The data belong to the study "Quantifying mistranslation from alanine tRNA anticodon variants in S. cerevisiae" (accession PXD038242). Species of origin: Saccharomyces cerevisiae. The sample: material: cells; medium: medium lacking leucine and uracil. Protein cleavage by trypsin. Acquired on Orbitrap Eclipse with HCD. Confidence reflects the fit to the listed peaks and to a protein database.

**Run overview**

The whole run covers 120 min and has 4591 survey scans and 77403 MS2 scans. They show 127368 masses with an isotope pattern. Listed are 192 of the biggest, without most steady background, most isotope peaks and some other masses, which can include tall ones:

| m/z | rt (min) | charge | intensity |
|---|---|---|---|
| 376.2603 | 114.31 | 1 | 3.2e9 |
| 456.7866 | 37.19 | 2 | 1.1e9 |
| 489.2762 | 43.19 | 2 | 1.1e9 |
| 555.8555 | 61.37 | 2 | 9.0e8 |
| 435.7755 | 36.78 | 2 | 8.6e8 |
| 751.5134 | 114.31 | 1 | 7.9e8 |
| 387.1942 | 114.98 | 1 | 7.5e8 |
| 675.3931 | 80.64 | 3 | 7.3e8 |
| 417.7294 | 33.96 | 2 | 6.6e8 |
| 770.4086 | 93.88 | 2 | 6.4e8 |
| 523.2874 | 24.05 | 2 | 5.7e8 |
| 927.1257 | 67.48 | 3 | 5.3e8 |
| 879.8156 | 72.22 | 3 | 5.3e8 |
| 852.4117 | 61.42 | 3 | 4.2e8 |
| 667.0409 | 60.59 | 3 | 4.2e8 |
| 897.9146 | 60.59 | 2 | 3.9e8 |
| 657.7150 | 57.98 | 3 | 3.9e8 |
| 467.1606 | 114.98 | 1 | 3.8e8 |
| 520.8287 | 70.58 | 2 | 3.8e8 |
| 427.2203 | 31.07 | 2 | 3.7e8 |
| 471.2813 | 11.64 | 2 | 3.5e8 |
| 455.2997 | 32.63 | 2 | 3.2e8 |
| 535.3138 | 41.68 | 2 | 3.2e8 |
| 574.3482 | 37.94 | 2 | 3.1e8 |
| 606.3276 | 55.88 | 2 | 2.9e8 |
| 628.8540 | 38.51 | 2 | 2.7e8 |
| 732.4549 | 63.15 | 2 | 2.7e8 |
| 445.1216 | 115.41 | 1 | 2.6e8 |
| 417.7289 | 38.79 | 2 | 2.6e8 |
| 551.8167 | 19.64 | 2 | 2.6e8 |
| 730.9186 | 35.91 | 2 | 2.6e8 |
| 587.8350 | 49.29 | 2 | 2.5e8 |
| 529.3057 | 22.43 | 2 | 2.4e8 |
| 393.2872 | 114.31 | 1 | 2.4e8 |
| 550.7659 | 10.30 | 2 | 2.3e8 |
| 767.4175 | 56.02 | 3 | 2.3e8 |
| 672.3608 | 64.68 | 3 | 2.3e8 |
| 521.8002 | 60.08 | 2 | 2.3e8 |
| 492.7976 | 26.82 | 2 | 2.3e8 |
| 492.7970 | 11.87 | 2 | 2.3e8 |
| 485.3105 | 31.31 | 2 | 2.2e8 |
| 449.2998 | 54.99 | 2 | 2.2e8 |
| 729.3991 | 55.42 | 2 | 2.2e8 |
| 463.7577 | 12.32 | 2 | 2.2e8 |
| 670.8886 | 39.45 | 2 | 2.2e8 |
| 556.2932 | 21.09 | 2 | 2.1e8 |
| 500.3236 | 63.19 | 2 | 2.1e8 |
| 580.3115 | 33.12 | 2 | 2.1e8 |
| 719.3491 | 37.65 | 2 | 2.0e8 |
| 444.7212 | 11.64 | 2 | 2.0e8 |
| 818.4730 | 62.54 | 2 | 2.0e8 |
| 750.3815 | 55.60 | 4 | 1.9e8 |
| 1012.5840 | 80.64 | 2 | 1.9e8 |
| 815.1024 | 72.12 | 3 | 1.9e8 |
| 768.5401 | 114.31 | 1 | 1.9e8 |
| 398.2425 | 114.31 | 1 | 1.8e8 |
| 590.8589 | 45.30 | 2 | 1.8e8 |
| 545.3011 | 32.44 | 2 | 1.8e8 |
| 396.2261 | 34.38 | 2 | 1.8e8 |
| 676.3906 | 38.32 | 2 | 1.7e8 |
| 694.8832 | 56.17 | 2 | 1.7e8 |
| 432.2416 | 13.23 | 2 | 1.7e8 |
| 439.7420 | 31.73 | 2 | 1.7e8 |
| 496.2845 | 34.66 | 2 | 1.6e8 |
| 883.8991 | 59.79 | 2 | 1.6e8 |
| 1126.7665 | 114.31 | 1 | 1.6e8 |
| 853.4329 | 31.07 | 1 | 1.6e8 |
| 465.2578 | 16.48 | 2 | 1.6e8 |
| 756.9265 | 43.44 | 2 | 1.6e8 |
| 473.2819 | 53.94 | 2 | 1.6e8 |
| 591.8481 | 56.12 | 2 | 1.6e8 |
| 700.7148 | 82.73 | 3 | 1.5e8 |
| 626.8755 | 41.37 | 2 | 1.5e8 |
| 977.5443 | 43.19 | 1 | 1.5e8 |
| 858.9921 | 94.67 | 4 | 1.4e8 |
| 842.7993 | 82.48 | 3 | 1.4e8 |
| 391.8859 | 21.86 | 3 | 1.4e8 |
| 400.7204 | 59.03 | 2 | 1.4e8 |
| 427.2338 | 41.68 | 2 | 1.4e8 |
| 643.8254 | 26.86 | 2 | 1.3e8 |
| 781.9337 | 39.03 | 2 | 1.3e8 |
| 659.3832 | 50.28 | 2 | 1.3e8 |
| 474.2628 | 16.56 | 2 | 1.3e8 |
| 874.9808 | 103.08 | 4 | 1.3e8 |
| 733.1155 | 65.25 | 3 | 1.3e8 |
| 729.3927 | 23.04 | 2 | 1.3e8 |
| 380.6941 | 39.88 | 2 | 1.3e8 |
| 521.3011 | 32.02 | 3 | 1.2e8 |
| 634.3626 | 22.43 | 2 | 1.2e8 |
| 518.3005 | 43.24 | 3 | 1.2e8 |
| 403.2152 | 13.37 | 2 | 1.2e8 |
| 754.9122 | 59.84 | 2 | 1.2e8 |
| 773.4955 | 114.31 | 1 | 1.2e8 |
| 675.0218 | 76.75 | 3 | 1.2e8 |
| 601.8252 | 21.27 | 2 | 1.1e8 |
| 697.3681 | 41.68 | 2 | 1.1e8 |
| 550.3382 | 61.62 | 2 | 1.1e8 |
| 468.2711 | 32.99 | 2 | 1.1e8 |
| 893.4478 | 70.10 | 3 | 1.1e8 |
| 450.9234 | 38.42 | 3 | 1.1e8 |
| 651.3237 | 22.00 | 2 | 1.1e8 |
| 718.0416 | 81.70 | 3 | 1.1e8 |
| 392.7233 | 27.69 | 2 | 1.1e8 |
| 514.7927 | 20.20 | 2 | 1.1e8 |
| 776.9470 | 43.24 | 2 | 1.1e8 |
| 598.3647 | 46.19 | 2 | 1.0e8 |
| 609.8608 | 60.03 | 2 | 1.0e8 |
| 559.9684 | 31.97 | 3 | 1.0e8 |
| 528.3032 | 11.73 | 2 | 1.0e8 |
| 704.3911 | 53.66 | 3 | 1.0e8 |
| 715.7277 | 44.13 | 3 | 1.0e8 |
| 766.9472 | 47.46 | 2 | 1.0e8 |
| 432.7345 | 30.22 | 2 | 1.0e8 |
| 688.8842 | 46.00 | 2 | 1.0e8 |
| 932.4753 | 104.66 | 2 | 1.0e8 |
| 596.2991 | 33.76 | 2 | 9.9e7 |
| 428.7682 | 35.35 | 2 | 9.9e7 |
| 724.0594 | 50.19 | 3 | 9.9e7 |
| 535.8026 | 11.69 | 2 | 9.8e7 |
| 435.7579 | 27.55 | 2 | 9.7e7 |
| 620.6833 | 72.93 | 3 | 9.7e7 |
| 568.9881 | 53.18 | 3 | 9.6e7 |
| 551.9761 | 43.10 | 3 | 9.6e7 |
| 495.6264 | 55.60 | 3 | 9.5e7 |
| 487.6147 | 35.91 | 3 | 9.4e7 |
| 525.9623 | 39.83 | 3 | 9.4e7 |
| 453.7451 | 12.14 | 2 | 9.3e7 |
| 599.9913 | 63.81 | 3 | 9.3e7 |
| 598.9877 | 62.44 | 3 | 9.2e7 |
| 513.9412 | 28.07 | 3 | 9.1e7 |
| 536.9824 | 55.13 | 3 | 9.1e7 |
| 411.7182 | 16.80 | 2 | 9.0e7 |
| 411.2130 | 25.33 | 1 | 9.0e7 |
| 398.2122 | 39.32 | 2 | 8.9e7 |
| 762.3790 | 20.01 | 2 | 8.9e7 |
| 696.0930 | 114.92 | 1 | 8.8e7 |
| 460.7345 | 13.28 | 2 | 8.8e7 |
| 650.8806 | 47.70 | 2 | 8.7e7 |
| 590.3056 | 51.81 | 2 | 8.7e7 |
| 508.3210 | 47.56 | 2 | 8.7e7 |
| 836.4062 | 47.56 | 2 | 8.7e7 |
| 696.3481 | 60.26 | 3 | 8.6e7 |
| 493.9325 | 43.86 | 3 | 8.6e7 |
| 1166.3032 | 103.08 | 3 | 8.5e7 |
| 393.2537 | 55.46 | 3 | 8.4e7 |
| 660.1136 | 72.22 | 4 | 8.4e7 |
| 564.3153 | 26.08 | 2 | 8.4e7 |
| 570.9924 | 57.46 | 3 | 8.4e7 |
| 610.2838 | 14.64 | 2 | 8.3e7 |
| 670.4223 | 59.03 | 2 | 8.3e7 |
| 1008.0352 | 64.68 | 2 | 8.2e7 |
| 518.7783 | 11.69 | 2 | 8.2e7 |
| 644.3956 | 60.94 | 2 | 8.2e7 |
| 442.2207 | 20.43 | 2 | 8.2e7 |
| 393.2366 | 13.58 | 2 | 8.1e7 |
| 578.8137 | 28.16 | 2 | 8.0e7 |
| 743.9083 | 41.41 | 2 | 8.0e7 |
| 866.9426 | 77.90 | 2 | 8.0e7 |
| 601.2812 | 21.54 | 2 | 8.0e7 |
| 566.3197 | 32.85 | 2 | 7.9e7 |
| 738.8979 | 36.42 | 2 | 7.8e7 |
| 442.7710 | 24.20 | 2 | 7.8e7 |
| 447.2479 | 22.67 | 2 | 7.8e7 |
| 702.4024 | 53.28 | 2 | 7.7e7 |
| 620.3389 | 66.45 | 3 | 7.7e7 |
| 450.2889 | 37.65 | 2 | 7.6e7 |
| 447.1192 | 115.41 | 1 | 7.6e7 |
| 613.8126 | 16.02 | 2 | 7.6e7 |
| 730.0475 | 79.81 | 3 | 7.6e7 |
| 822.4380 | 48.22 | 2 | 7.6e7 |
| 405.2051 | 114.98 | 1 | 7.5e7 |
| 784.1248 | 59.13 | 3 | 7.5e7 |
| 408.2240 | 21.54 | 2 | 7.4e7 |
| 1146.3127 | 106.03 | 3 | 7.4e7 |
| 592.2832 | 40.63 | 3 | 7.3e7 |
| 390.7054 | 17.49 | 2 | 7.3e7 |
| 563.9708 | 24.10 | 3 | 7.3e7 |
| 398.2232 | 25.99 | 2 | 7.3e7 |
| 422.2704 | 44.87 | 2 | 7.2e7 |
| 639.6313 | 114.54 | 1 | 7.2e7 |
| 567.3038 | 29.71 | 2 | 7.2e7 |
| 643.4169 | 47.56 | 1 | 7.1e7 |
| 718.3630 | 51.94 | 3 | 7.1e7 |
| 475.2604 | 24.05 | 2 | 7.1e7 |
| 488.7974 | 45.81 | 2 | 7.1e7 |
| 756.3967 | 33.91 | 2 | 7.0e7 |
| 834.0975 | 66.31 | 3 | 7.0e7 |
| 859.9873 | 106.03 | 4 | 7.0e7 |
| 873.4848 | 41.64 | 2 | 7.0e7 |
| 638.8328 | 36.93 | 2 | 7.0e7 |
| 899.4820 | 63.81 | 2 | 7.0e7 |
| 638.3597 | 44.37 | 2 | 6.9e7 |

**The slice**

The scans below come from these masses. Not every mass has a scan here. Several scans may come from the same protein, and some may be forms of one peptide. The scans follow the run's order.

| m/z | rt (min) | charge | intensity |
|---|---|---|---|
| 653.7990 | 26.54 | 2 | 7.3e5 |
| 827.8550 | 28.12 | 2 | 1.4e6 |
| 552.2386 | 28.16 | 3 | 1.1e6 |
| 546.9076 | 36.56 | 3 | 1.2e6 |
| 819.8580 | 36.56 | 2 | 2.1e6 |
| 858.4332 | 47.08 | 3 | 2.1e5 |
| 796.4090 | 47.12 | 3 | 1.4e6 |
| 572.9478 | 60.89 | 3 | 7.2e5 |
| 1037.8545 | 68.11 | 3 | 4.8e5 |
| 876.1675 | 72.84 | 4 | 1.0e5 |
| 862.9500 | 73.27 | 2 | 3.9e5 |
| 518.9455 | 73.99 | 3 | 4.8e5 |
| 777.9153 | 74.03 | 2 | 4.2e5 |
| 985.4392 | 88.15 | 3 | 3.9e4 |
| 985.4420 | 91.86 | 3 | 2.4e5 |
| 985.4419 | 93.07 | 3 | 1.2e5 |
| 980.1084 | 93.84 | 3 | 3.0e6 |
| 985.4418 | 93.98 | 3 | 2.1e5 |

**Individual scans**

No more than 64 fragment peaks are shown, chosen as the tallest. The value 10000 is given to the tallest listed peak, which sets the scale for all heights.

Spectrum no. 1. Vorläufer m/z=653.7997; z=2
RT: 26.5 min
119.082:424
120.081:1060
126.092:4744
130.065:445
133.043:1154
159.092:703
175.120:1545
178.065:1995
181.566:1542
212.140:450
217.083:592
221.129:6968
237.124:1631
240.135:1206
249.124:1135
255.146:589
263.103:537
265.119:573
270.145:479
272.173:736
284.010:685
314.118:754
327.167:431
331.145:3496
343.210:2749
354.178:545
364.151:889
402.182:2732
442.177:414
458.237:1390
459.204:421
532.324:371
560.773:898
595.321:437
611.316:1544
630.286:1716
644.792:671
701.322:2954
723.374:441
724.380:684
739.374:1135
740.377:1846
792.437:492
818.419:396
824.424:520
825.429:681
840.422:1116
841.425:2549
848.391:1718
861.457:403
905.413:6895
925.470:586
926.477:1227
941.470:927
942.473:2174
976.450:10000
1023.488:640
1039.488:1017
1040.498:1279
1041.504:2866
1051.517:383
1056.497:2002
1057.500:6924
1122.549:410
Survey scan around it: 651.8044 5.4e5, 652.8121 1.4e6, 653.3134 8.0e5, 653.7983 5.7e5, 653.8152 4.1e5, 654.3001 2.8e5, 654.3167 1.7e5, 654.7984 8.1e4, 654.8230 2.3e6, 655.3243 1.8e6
Proposed sequence: C[Carbamidomethyl]K[Acetyl]AGFAGDDAPR
Est. probability: 0.98
Source protein: Actin (ACT1, P60010)
Peak annotations:
ion	m/z
y1	175.120
y2	272.173
y3	343.210
y4	458.237
y6	630.286
y7	701.322
y8	848.391
y9	905.413
y10	976.450
b2	331.145
b3	402.182
b4	459.204
y2-NH3	255.146
b2-NH3	314.118
b4-NH3	442.177
a1	133.043
precursor-H2O++	644.792
immonium F	120.081
immonium K(ac)-NH3	126.092

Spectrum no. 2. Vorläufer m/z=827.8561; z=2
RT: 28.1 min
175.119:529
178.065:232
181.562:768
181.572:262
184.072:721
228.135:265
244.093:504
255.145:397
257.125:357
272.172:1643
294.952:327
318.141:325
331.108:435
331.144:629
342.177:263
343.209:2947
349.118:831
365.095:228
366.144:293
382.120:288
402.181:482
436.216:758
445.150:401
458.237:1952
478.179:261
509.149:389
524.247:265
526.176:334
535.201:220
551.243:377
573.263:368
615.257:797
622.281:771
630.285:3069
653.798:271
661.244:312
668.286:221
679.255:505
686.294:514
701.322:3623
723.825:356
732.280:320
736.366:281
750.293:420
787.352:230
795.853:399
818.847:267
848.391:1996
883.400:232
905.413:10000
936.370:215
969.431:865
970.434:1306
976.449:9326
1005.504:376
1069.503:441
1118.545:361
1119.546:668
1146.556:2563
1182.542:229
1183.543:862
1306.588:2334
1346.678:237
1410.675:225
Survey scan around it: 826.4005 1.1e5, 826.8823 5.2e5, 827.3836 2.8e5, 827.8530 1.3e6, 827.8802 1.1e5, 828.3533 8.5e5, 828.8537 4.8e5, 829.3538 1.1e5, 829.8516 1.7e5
Against scan 1, the neutral mass is about 348.11 Da heavier. Recurring here: that scan's y2, y3, y4, y6, y7, y8, y9 and y10. Moved by the same mass: that scan's b2 to 679.255 (b6 here), b3 to 750.293 (b7 here).
Proposed sequence: GSGM[Oxidation]C[Carbamidomethyl]K[Acetyl]AGFAGDDAPR
Est. probability: 0.99
Source protein: Actin (ACT1, P60010)
Peak annotations:
ion	m/z
y1	175.119
y2	272.172
y3	343.209
y4	458.237
y5	573.263
y6	630.285
y7	701.322
y8	848.391
y9	905.413
y10	976.449
y11	1146.556
y12	1306.588
y12++	653.798
b4	349.118
b5	509.149
b6	679.255
b7	750.293
y2-NH3	255.145
b3-H2O	184.072
b4-H2O	331.108
b5-CH4SO	445.150
b6-CH4SO	615.257
b6-H2O	661.244
b7-CH4SO	686.294
b7-H2O	732.280
b9-H2O	936.370
precursor-CH4SO++	795.853
precursor-H2O++	818.847
int AGD	244.093
int C[Carbamidomethyl]K[Acetyl]	331.144
int GM[Oxidation]C[Carbamidomethyl]	365.095
int C[Carbamidomethyl]K[Acetyl]A	402.181
int M[Oxidation]C[Carbamidomethyl]K[Acetyl]	478.179
int GM[Oxidation]C[Carbamidomethyl]K[Acetyl]	535.201

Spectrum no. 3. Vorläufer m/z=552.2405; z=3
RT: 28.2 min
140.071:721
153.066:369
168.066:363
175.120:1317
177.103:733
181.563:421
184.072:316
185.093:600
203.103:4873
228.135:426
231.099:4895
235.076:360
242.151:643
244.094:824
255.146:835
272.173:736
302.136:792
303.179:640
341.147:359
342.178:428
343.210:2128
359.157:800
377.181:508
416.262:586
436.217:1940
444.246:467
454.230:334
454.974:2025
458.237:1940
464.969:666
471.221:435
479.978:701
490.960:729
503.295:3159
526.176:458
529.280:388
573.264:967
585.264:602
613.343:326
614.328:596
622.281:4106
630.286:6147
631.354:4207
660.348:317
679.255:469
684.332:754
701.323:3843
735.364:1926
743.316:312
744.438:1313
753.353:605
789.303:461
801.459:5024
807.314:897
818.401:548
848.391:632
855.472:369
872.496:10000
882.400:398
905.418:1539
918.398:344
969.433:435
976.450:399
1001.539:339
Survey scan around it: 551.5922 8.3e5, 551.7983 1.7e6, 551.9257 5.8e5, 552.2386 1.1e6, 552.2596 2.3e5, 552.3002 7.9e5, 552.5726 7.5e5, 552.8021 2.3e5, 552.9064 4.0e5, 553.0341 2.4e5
Same neutral mass as scan 2, in a different charge state and at about the same time. Recurring here: that scan's y3, y4, y5, y6, y7, y8, y9 and y10.
Proposed sequence: GSGM[Oxidation]C[Carbamidomethyl]K[Acetyl]AGFAGDDAPR
Est. probability: 0.98
Source protein: Actin (ACT1, P60010)
Peak annotations:
ion	m/z
y1	175.120
y2	272.173
y3	343.210
y4	458.237
y5	573.264
y6	630.286
y7	701.323
y8	848.391
y9	905.418
y10	976.450
b6	679.255
b8	807.314
y2-NH3	255.146
b3-H2O	184.072
b8-CH4SO	743.316
b8-H2O	789.303
int AGD	244.094

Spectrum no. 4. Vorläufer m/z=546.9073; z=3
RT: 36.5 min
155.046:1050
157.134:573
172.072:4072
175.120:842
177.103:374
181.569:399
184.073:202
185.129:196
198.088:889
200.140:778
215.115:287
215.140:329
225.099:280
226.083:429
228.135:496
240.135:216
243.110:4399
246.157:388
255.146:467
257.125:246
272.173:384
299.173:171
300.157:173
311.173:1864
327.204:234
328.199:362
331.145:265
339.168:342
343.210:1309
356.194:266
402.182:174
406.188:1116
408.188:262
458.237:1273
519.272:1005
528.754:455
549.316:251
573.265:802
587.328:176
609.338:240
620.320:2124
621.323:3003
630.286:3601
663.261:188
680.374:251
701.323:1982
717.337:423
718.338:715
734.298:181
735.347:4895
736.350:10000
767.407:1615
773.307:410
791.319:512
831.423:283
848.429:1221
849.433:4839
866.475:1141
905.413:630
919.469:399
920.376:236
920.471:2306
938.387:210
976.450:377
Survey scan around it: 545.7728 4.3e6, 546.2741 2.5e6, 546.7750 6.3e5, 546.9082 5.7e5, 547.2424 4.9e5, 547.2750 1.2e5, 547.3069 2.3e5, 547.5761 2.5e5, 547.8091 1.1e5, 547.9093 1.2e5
Compared with scan 2, this peptide measures about 16.00 Da lighter. Shared peaks include that scan's y2, y3, y4, y5, y6, y7, y9 and y10. Shifted by that mass: scan 2's b6 to 663.261, b7 to 734.298.
Proposed sequence: GSGMC[Carbamidomethyl]K[Acetyl]AGFAGDDAPR
Est. probability: 0.85
Close rivals: [Acetyl]-GSGMC[Carbamidomethyl]KAGFAGDDAPR [0.15]
Source protein: Actin (ACT1, P60010)
Peak annotations for the leading candidate:
ion	m/z
y1	175.120
y2	272.173
y3	343.210
y4	458.237
y5	573.265
y6	630.286
y7	701.323
y9	905.413
y10	976.450
b6	663.261
b7	734.298
b8	791.319
b9	938.387
y2-NH3	255.146
b3-H2O	184.073
b8-H2O	773.307
b9-H2O	920.376

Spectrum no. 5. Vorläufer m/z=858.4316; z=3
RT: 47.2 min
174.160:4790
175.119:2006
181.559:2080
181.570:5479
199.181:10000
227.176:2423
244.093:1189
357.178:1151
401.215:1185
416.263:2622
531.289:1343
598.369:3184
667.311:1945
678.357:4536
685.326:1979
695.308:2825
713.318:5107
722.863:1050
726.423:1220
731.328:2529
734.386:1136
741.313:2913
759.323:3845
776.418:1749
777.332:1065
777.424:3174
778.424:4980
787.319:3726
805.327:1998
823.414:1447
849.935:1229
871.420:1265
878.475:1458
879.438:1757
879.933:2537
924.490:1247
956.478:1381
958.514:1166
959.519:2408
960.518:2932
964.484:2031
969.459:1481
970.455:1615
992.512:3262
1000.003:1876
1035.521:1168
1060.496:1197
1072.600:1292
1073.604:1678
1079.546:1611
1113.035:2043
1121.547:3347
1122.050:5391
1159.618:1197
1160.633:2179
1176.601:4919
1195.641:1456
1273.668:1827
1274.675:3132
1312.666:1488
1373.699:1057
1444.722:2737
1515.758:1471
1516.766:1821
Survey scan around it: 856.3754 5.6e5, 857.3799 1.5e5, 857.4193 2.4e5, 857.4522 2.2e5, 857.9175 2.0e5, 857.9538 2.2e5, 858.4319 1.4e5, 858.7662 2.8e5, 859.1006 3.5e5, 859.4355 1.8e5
Proposed sequence: unassigned

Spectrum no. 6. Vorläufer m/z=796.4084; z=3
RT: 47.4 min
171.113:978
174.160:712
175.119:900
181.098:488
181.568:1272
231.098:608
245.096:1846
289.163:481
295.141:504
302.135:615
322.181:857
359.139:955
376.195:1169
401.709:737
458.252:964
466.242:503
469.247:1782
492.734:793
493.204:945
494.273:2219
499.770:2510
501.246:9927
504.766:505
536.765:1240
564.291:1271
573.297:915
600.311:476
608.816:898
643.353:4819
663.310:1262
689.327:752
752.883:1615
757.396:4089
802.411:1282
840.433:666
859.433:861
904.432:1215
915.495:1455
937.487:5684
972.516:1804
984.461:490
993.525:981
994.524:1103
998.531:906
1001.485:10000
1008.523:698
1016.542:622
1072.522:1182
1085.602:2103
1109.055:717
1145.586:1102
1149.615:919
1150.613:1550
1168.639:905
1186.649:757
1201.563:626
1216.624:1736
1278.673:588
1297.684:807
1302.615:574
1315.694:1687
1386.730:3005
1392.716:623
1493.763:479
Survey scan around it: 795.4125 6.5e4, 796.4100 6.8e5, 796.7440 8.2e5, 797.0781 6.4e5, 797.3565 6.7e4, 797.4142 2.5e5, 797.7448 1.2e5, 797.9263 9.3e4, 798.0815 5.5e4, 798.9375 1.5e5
Proposed sequence: VAPEEHPVLLTEAPM[Oxidation]NPK[Acetyl]SNR
Est. probability: 0.99
Source protein: Actin (ACT1, P60010)
Peak annotations:
ion	m/z
y1	175.119
y2	289.163
y3	376.195
y5	643.353
y5++	322.181
y6	757.396
y7	904.432
y8	1001.485
y8++	501.246
y9	1072.522
y9++	536.765
y10	1201.563
y11	1302.615
y19++	1109.055
b2	171.113
b6	663.310
b8	859.433
b9	972.516
b10	1085.602
b11	1186.649
b12	1315.694
b13	1386.730
y7-CH4SO	840.433
y8-CH4SO	937.487
y8-NH3	984.461
y8-CH4SO++	469.247
y8-NH3++	492.734
y9-CH4SO	1008.523
y9-CH4SO++	504.766
b11-H2O	1168.639
b12-H2O	1297.684
int TE	231.098
int PM[Oxidation]	245.096
int TEA	302.135
int PM[Oxidation]N	359.139
int PEEH	493.204
int PEEHPV	689.327

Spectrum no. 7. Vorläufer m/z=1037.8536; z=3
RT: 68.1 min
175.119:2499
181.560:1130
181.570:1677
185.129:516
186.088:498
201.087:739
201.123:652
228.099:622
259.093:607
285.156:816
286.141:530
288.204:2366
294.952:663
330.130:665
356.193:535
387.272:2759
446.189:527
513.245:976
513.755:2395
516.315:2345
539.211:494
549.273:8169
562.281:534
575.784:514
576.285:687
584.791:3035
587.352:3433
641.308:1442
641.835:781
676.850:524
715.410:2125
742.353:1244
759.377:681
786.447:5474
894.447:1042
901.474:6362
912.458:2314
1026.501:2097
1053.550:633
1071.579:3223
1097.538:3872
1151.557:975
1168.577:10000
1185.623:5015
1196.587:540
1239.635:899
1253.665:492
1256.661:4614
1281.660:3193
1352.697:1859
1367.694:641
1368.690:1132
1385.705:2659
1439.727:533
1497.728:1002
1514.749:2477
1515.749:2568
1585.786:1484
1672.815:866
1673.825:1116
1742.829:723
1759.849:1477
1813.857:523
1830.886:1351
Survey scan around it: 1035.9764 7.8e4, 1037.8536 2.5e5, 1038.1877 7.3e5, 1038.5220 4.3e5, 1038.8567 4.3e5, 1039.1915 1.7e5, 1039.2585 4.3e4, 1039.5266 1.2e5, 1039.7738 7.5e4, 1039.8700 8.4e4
Proposed sequence: DIFHQTK[Acetyl]NAAIASSAEEANK[Acetyl]DAQAEVIR
Est. probability: 0.90
Source protein: F-actin-capping protein subunit beta (CAP2, P13517)
Peak annotations:
ion	m/z
y1	175.119
y2	288.204
y3	387.272
y4	516.315
y5	587.352
y6	715.410
y7	786.447
y8	901.474
y9	1071.579
y10	1185.623
y11	1256.661
y12	1385.705
y13	1514.749
y14	1585.786
y15	1672.815
y16	1759.849
y17	1830.886
y25++	1368.690
b4	513.245
b5	641.308
b6	742.353
b7	912.458
b8	1026.501
b8++	513.755
b9	1097.538
b9++	549.273
b10	1168.577
b10++	584.791
b11	1281.660
b12	1352.697
b12++	676.850
b13	1439.727
y11-NH3	1239.635
y12-H2O	1367.694
y13-NH3	1497.728
y16-NH3	1742.829
y17-NH3	1813.857
b7-H2O	894.447
b10-NH3	1151.557
b10-H2O++	575.784
a2	201.123
a11	1253.665
int AI	185.129
int NA	186.088
int AE	201.087
int EE	259.093
int K[Acetyl]N	285.156
int K[Acetyl]D	286.141
int AEE	330.130
int K[Acetyl]NA	356.193
b10-H2O++ M+1	576.285
y13 M+1	1515.749
y15 M+1	1673.825

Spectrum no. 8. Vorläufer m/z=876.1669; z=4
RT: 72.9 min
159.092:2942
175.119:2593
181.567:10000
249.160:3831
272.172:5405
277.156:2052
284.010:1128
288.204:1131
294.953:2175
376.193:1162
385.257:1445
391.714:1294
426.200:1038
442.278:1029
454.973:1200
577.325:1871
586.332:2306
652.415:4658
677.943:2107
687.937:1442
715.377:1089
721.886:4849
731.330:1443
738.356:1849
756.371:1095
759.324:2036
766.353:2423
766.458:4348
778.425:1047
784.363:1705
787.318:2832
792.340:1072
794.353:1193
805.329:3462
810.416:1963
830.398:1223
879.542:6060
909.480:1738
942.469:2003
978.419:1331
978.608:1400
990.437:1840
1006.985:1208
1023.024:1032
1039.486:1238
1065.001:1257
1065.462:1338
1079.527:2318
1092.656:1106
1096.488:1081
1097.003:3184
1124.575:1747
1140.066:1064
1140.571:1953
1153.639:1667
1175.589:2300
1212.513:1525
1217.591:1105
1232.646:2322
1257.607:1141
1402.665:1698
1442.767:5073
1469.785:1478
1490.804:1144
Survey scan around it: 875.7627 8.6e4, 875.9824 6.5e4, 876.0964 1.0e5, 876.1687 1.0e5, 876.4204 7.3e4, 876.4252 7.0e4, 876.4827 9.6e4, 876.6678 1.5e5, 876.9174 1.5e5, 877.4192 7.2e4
Proposed sequence: YPIEHGIVTNWDDM[Oxidation]EK[Acetyl]IWHHTFYNELR
Est. probability: 0.90
Source protein: Actin (ACT1, P60010)
Peak annotations:
ion	m/z
y1	175.119
y2	288.204
y7	942.469
y8	1079.527
y10	1402.665
y16++	1096.488
y16+++	731.330
b7	810.416
b8	909.480
b10	1124.575
immonium W	159.092

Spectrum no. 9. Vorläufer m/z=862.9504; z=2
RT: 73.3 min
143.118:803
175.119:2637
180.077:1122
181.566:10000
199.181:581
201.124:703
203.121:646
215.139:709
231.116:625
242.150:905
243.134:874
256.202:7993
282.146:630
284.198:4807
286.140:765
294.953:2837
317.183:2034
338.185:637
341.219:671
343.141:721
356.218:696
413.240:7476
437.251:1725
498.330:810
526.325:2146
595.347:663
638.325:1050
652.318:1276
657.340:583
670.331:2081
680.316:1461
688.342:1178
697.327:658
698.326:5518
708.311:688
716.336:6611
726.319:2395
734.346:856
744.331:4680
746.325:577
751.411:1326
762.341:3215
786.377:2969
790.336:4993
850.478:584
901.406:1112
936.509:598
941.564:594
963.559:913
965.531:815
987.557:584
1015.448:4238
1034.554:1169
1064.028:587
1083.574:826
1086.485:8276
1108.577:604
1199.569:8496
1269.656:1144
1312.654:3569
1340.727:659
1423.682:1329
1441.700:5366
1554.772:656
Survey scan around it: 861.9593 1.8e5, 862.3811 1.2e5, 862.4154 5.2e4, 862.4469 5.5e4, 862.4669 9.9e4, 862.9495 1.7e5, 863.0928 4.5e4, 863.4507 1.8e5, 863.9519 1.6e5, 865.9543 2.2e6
Proposed sequence: K[Acetyl]LEILANDSFDVYR
Est. probability: 0.99
Source protein: F-actin-capping protein subunit beta (CAP2, P13517)
Peak annotations:
ion	m/z
y1	175.119
y2	338.185
y3	437.251
y6	786.377
y7	901.406
y8	1015.448
y9	1086.485
y10	1199.569
y11	1312.654
y12	1441.700
y13	1554.772
b2	284.198
b3	413.240
b4	526.325
y12-H2O	1423.682
a1	143.118
a2	256.202
a4	498.330
int LE-CO	215.139
int LE	243.134
int LEI	356.218

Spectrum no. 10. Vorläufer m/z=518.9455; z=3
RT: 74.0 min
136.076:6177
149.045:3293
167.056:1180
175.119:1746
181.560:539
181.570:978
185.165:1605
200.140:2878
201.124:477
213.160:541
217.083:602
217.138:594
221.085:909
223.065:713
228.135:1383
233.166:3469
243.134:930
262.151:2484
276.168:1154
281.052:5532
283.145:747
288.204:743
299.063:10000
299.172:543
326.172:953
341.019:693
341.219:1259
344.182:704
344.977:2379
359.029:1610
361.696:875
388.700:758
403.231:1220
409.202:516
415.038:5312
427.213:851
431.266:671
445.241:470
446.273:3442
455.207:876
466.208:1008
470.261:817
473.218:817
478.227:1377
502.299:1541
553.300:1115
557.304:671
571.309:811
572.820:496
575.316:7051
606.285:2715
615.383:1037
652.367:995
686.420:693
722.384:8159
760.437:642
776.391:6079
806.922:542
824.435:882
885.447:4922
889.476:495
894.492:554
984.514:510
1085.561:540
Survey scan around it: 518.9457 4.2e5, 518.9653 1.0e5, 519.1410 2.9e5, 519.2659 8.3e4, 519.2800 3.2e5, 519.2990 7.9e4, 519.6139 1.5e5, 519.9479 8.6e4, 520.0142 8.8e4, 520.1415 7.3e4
Proposed sequence: NLLETVYFEK[Acetyl]TR
Est. probability: 0.99
Source protein: F-actin-capping protein subunit beta (CAP2, P13517)
Peak annotations:
ion	m/z
y1	175.119
y2	276.168
y3	446.273
y4	575.316
y5	722.384
y5++	361.696
y6	885.447
y7	984.514
y8	1085.561
b2	228.135
b3	341.219
b4	470.261
b5	571.309
y4-H2O	557.304
b5-H2O	553.300
b6-H2O	652.367
a2	200.140
int LET-H2O	326.172
int LET	344.182
immonium Y	136.076

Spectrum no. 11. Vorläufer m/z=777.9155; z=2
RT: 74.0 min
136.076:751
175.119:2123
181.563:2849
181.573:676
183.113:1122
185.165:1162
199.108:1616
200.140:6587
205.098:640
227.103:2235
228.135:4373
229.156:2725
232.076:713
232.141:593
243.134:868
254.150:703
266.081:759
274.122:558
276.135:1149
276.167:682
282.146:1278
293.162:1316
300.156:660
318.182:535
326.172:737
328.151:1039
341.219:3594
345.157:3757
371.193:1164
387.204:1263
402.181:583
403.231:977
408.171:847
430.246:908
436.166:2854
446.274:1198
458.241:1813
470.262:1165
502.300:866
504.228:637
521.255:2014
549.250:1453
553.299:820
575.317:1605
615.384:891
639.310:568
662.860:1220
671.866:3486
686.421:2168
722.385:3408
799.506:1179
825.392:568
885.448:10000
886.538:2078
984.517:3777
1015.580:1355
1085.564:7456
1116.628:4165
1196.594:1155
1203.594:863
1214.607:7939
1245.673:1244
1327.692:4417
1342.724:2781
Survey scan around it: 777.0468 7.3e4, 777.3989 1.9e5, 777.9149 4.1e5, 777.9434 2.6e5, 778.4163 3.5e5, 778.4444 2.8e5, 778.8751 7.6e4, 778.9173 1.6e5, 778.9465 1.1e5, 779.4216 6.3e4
The same neutral mass as scan 10, at another charge and at about the same time. Shared peaks include scan 10's y1, y2, y3, y4, y5, y6, y7 and y8.
Proposed sequence: NLLETVYFEK[Acetyl]TR
Est. probability: 0.99
Source protein: F-actin-capping protein subunit beta (CAP2, P13517)
Peak annotations:
ion	m/z
y1	175.119
y2	276.167
y3	446.274
y4	575.317
y5	722.385
y6	885.448
y7	984.517
y8	1085.564
y9	1214.607
y10	1327.692
b2	228.135
b3	341.219
b4	470.262
y9-H2O	1196.594
b5-H2O	553.299
a2	200.140
int LE	243.134
int EK[Acetyl]-H2O	282.146
int EK[Acetyl]	300.156
immonium Y	136.076

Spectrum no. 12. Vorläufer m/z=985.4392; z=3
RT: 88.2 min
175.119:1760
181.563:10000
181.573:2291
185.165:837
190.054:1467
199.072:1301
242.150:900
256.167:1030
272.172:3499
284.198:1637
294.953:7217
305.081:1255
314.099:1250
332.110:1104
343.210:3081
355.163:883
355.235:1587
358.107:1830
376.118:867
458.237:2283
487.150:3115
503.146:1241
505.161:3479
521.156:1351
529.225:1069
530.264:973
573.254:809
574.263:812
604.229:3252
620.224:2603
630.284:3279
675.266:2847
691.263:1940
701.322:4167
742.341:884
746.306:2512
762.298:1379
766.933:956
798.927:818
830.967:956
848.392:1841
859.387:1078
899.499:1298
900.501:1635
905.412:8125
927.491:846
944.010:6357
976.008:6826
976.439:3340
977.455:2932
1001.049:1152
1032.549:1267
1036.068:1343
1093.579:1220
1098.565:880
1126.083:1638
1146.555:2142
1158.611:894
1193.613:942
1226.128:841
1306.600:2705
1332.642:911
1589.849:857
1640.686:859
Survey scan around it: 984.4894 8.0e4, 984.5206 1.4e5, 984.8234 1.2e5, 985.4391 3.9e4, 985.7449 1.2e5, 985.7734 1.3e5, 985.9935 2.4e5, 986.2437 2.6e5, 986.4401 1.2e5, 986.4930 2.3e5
Relative to scan 3, the neutral mass is about 1299.60 Da heavier. Shared peaks include scan 3's y1, y2, y3, y4, y6, y7, y8 and y9.
Proposed sequence: [Acetyl]-MDSEVAALVIDNGSGM[Oxidation]C[Carbamidomethyl]K[Acetyl]AGFAGDDAPR
Est. probability: 0.99
Source protein: Actin (ACT1, P60010)
Peak annotations:
ion	m/z
y1	175.119
y2	272.172
y3	343.210
y4	458.237
y6	630.284
y7	701.322
y8	848.392
y9	905.412
y11	1146.555
b3	376.118
b4	505.161
b5	604.229
b6	675.266
b7	746.306
b8	859.387
b3-H2O	358.107
b4-H2O	487.150
int K[Acetyl]A	242.150
int AAL	256.167
int ALV	284.198
int DSE-H2O	314.099
int DSE	332.110
int VAAL	355.235

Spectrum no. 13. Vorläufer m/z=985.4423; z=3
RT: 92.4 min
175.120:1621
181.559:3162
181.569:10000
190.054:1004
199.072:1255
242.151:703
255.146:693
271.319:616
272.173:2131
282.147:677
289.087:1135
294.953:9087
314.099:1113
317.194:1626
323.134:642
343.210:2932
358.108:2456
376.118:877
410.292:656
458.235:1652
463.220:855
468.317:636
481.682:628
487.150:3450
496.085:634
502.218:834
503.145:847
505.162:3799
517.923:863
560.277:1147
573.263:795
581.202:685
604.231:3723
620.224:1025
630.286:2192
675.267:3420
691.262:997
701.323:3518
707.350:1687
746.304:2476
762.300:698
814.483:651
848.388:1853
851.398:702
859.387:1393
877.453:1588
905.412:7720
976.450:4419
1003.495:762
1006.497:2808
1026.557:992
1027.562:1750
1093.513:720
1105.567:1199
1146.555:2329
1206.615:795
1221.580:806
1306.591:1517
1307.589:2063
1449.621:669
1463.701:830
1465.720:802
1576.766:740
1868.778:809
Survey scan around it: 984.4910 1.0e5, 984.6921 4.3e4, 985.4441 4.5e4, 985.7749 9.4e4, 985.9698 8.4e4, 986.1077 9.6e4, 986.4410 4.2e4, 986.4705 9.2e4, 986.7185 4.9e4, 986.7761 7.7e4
Same precursor as scan 12, but 4 min later. The peaks in common include scan 12's y2, y3, y4, y6, y7, y8, y9 and y11.
Proposed sequence: [Acetyl]-MDSEVAALVIDNGSGM[Oxidation]C[Carbamidomethyl]K[Acetyl]AGFAGDDAPR
Est. probability: 0.99
Source protein: Actin (ACT1, P60010)
Peak annotations:
ion	m/z
y1	175.120
y2	272.173
y3	343.210
y4	458.235
y5	573.263
y6	630.286
y7	701.323
y8	848.388
y9	905.412
y10	976.450
y11	1146.555
y12	1306.591
b2	289.087
b3	376.118
b4	505.162
b5	604.231
b6	675.267
b7	746.304
b8	859.387
y2-NH3	255.146
b3-H2O	358.108
b4-H2O	487.150
int K[Acetyl]A	242.151
y12 M+1	1307.589

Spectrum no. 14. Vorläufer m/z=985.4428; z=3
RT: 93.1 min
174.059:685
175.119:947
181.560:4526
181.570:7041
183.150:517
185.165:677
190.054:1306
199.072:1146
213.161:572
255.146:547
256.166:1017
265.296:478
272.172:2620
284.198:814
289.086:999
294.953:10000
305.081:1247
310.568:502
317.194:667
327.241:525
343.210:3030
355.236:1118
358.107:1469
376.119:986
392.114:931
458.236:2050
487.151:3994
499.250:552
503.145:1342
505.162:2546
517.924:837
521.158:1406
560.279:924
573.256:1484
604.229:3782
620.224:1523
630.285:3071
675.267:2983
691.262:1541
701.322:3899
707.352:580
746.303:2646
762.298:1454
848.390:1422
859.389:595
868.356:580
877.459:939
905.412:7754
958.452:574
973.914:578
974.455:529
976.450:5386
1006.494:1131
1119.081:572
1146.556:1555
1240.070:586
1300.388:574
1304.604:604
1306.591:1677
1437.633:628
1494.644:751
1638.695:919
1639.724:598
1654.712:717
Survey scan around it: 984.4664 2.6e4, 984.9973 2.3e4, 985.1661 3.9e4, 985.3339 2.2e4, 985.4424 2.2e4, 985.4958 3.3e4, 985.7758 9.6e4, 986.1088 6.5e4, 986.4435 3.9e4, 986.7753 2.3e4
The same precursor as scan 13. Shared peaks include scan 13's y4, y6, y7, y8, y9, y10, y11 and y12.
Proposed sequence: [Acetyl]-MDSEVAALVIDNGSGM[Oxidation]C[Carbamidomethyl]K[Acetyl]AGFAGDDAPR
Est. probability: 0.95
Source protein: Actin (ACT1, P60010)
Peak annotations:
ion	m/z
y1	175.119
y2	272.172
y3	343.210
y4	458.236
y6	630.285
y7	701.322
y8	848.390
y9	905.412
y10	976.450
y11	1146.556
y12	1306.591
y16	1654.712
b1	174.059
b2	289.086
b3	376.119
b4	505.162
b5	604.229
b6	675.267
b7	746.303
b8	859.389
b9	958.452
y2-NH3	255.146
b3-H2O	358.107
b4-H2O	487.151
int LV-CO	185.165
int LV	213.161
int AAL	256.166
int ALV	284.198
int VAAL	355.236

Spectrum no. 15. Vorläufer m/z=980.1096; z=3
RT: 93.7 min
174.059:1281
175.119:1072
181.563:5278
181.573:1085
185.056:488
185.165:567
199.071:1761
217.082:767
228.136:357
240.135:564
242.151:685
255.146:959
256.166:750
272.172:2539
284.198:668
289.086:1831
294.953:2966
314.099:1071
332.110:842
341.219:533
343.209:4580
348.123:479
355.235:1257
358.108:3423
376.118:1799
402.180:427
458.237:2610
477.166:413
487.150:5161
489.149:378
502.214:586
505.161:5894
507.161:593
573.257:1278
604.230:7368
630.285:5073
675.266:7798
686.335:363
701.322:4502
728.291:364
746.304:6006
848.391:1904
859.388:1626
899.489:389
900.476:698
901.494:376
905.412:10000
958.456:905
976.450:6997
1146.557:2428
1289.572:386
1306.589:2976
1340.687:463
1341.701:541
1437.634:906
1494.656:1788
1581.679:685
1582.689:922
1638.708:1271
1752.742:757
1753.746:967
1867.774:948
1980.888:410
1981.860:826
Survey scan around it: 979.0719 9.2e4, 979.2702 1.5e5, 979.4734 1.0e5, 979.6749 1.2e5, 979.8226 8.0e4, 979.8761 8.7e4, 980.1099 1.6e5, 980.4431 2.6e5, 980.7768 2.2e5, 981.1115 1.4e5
Compared with scan 12, the neutral mass is about 15.99 Da lighter. Recurring here: that scan's y2, y3, y4, y6, y7, y8, y9 and y11.
Proposed sequence: [Acetyl]-MDSEVAALVIDNGSGMC[Carbamidomethyl]K[Acetyl]AGFAGDDAPR
Est. probability: 0.99
Source protein: Actin (ACT1, P60010)
Peak annotations:
ion	m/z
y1	175.119
y2	272.172
y3	343.209
y4	458.237
y6	630.285
y7	701.322
y8	848.391
y9	905.412
y10	976.450
y11	1146.557
y12	1306.589
y13	1437.634
y14	1494.656
y15	1581.679
y16	1638.708
y17	1752.742
y18	1867.774
b1	174.059
b2	289.086
b3	376.118
b4	505.161
b5	604.230
b6	675.266
b7	746.304
b8	859.388
b9	958.456
y2-NH3	255.146
y12-NH3	1289.572
b3-H2O	358.108
b4-H2O	487.150
b7-H2O	728.291
a3	348.123
a4	477.166
int SE-H2O	199.071
int SE	217.082
int K[Acetyl]A	242.151
int AAL	256.166
int ALV	284.198
int DSE-H2O	314.099
int DSE	332.110
int VAAL	355.235
int C[Carbamidomethyl]K[Acetyl]A	402.180
y15 M+1	1582.689
y17 M+1	1753.746

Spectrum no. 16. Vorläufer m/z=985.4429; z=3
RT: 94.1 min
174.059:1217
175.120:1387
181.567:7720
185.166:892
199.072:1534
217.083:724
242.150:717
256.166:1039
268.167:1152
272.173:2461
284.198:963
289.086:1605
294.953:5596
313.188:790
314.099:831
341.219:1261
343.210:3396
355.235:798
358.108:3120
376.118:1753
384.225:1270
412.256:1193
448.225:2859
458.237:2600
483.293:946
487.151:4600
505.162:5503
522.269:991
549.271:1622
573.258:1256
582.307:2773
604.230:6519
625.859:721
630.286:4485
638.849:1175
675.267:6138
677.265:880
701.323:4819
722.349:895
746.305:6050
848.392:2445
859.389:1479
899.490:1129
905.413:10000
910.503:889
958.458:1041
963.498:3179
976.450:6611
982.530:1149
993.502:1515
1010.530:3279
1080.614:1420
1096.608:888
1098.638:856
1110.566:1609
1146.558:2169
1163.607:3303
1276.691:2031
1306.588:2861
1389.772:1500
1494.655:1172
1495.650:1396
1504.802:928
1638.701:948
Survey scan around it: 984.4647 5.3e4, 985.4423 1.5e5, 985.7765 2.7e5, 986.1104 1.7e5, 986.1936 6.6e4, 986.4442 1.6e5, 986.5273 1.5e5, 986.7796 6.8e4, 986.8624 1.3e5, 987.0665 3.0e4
The same precursor as scan 14. Shared peaks include that scan's y4, y6, y7, y8, y9, y10, y11 and y12.
Proposed sequence: [Acetyl]-MDSEVAALVIDNGSGM[Oxidation]C[Carbamidomethyl]K[Acetyl]AGFAGDDAPR
Est. probability: 0.99
Source protein: Actin (ACT1, P60010)
Peak annotations:
ion	m/z
y1	175.120
y2	272.173
y3	343.210
y4	458.237
y6	630.286
y7	701.323
y8	848.392
y9	905.413
y10	976.450
y11	1146.558
y12	1306.588
b1	174.059
b2	289.086
b3	376.118
b4	505.162
b5	604.230
b6	675.267
b7	746.305
b8	859.389
b9	958.458
b3-H2O	358.108
b4-H2O	487.151
int SE-H2O	199.072
int SE	217.083
int K[Acetyl]A	242.150
int AAL	256.166
int ALV	284.198
int VAAL	355.235

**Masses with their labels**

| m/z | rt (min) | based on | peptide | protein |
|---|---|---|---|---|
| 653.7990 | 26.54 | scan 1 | C[Carbamidomethyl]K[Acetyl]AGFAGDDAPR | ACT1 |
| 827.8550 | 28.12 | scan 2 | GSGM[Oxidation]C[Carbamidomethyl]K[Acetyl]AGFAGDDAPR | ACT1 |
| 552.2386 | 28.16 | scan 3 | GSGM[Oxidation]C[Carbamidomethyl]K[Acetyl]AGFAGDDAPR | ACT1 |
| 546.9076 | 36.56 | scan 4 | GSGMC[Carbamidomethyl]K[Acetyl]AGFAGDDAPR (site uncertain) | ACT1 |
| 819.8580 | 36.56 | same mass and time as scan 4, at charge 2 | GSGMC[Carbamidomethyl]K[Acetyl]AGFAGDDAPR (site uncertain) | ACT1 |
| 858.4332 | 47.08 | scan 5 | unknown | - |
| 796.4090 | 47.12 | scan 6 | VAPEEHPVLLTEAPM[Oxidation]NPK[Acetyl]SNR | ACT1 |
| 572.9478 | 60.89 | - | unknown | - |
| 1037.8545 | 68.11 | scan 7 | DIFHQTK[Acetyl]NAAIASSAEEANK[Acetyl]DAQAEVIR | CAP2 |
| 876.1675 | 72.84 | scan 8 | YPIEHGIVTNWDDM[Oxidation]EK[Acetyl]IWHHTFYNELR | ACT1 |
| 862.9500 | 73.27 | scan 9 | K[Acetyl]LEILANDSFDVYR | CAP2 |
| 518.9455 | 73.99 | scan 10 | NLLETVYFEK[Acetyl]TR | CAP2 |
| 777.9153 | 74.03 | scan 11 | NLLETVYFEK[Acetyl]TR | CAP2 |
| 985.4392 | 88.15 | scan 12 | [Acetyl]-MDSEVAALVIDNGSGM[Oxidation]C[Carbamidomethyl]K[Acetyl]AGFAGDDAPR | ACT1 |
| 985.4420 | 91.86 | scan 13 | [Acetyl]-MDSEVAALVIDNGSGM[Oxidation]C[Carbamidomethyl]K[Acetyl]AGFAGDDAPR | ACT1 |
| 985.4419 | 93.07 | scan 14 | [Acetyl]-MDSEVAALVIDNGSGM[Oxidation]C[Carbamidomethyl]K[Acetyl]AGFAGDDAPR | ACT1 |
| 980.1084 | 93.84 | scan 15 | [Acetyl]-MDSEVAALVIDNGSGMC[Carbamidomethyl]K[Acetyl]AGFAGDDAPR | ACT1 |
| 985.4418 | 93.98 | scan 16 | [Acetyl]-MDSEVAALVIDNGSGM[Oxidation]C[Carbamidomethyl]K[Acetyl]AGFAGDDAPR | ACT1 |

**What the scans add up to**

- Scans 1, 2, 3, 4, 6, 8, 12, 13, 14, 15 and 16: 5 peptides of Actin (ACT1, P60010). These scans cover residues 1-28 and 69-116 of its 375 residues.
- Scans 7, 9, 10 and 11: 3 peptides of F-actin-capping protein subunit beta (CAP2, P13517). These scans cover residues 101-114 and 243-282 of its 287 residues.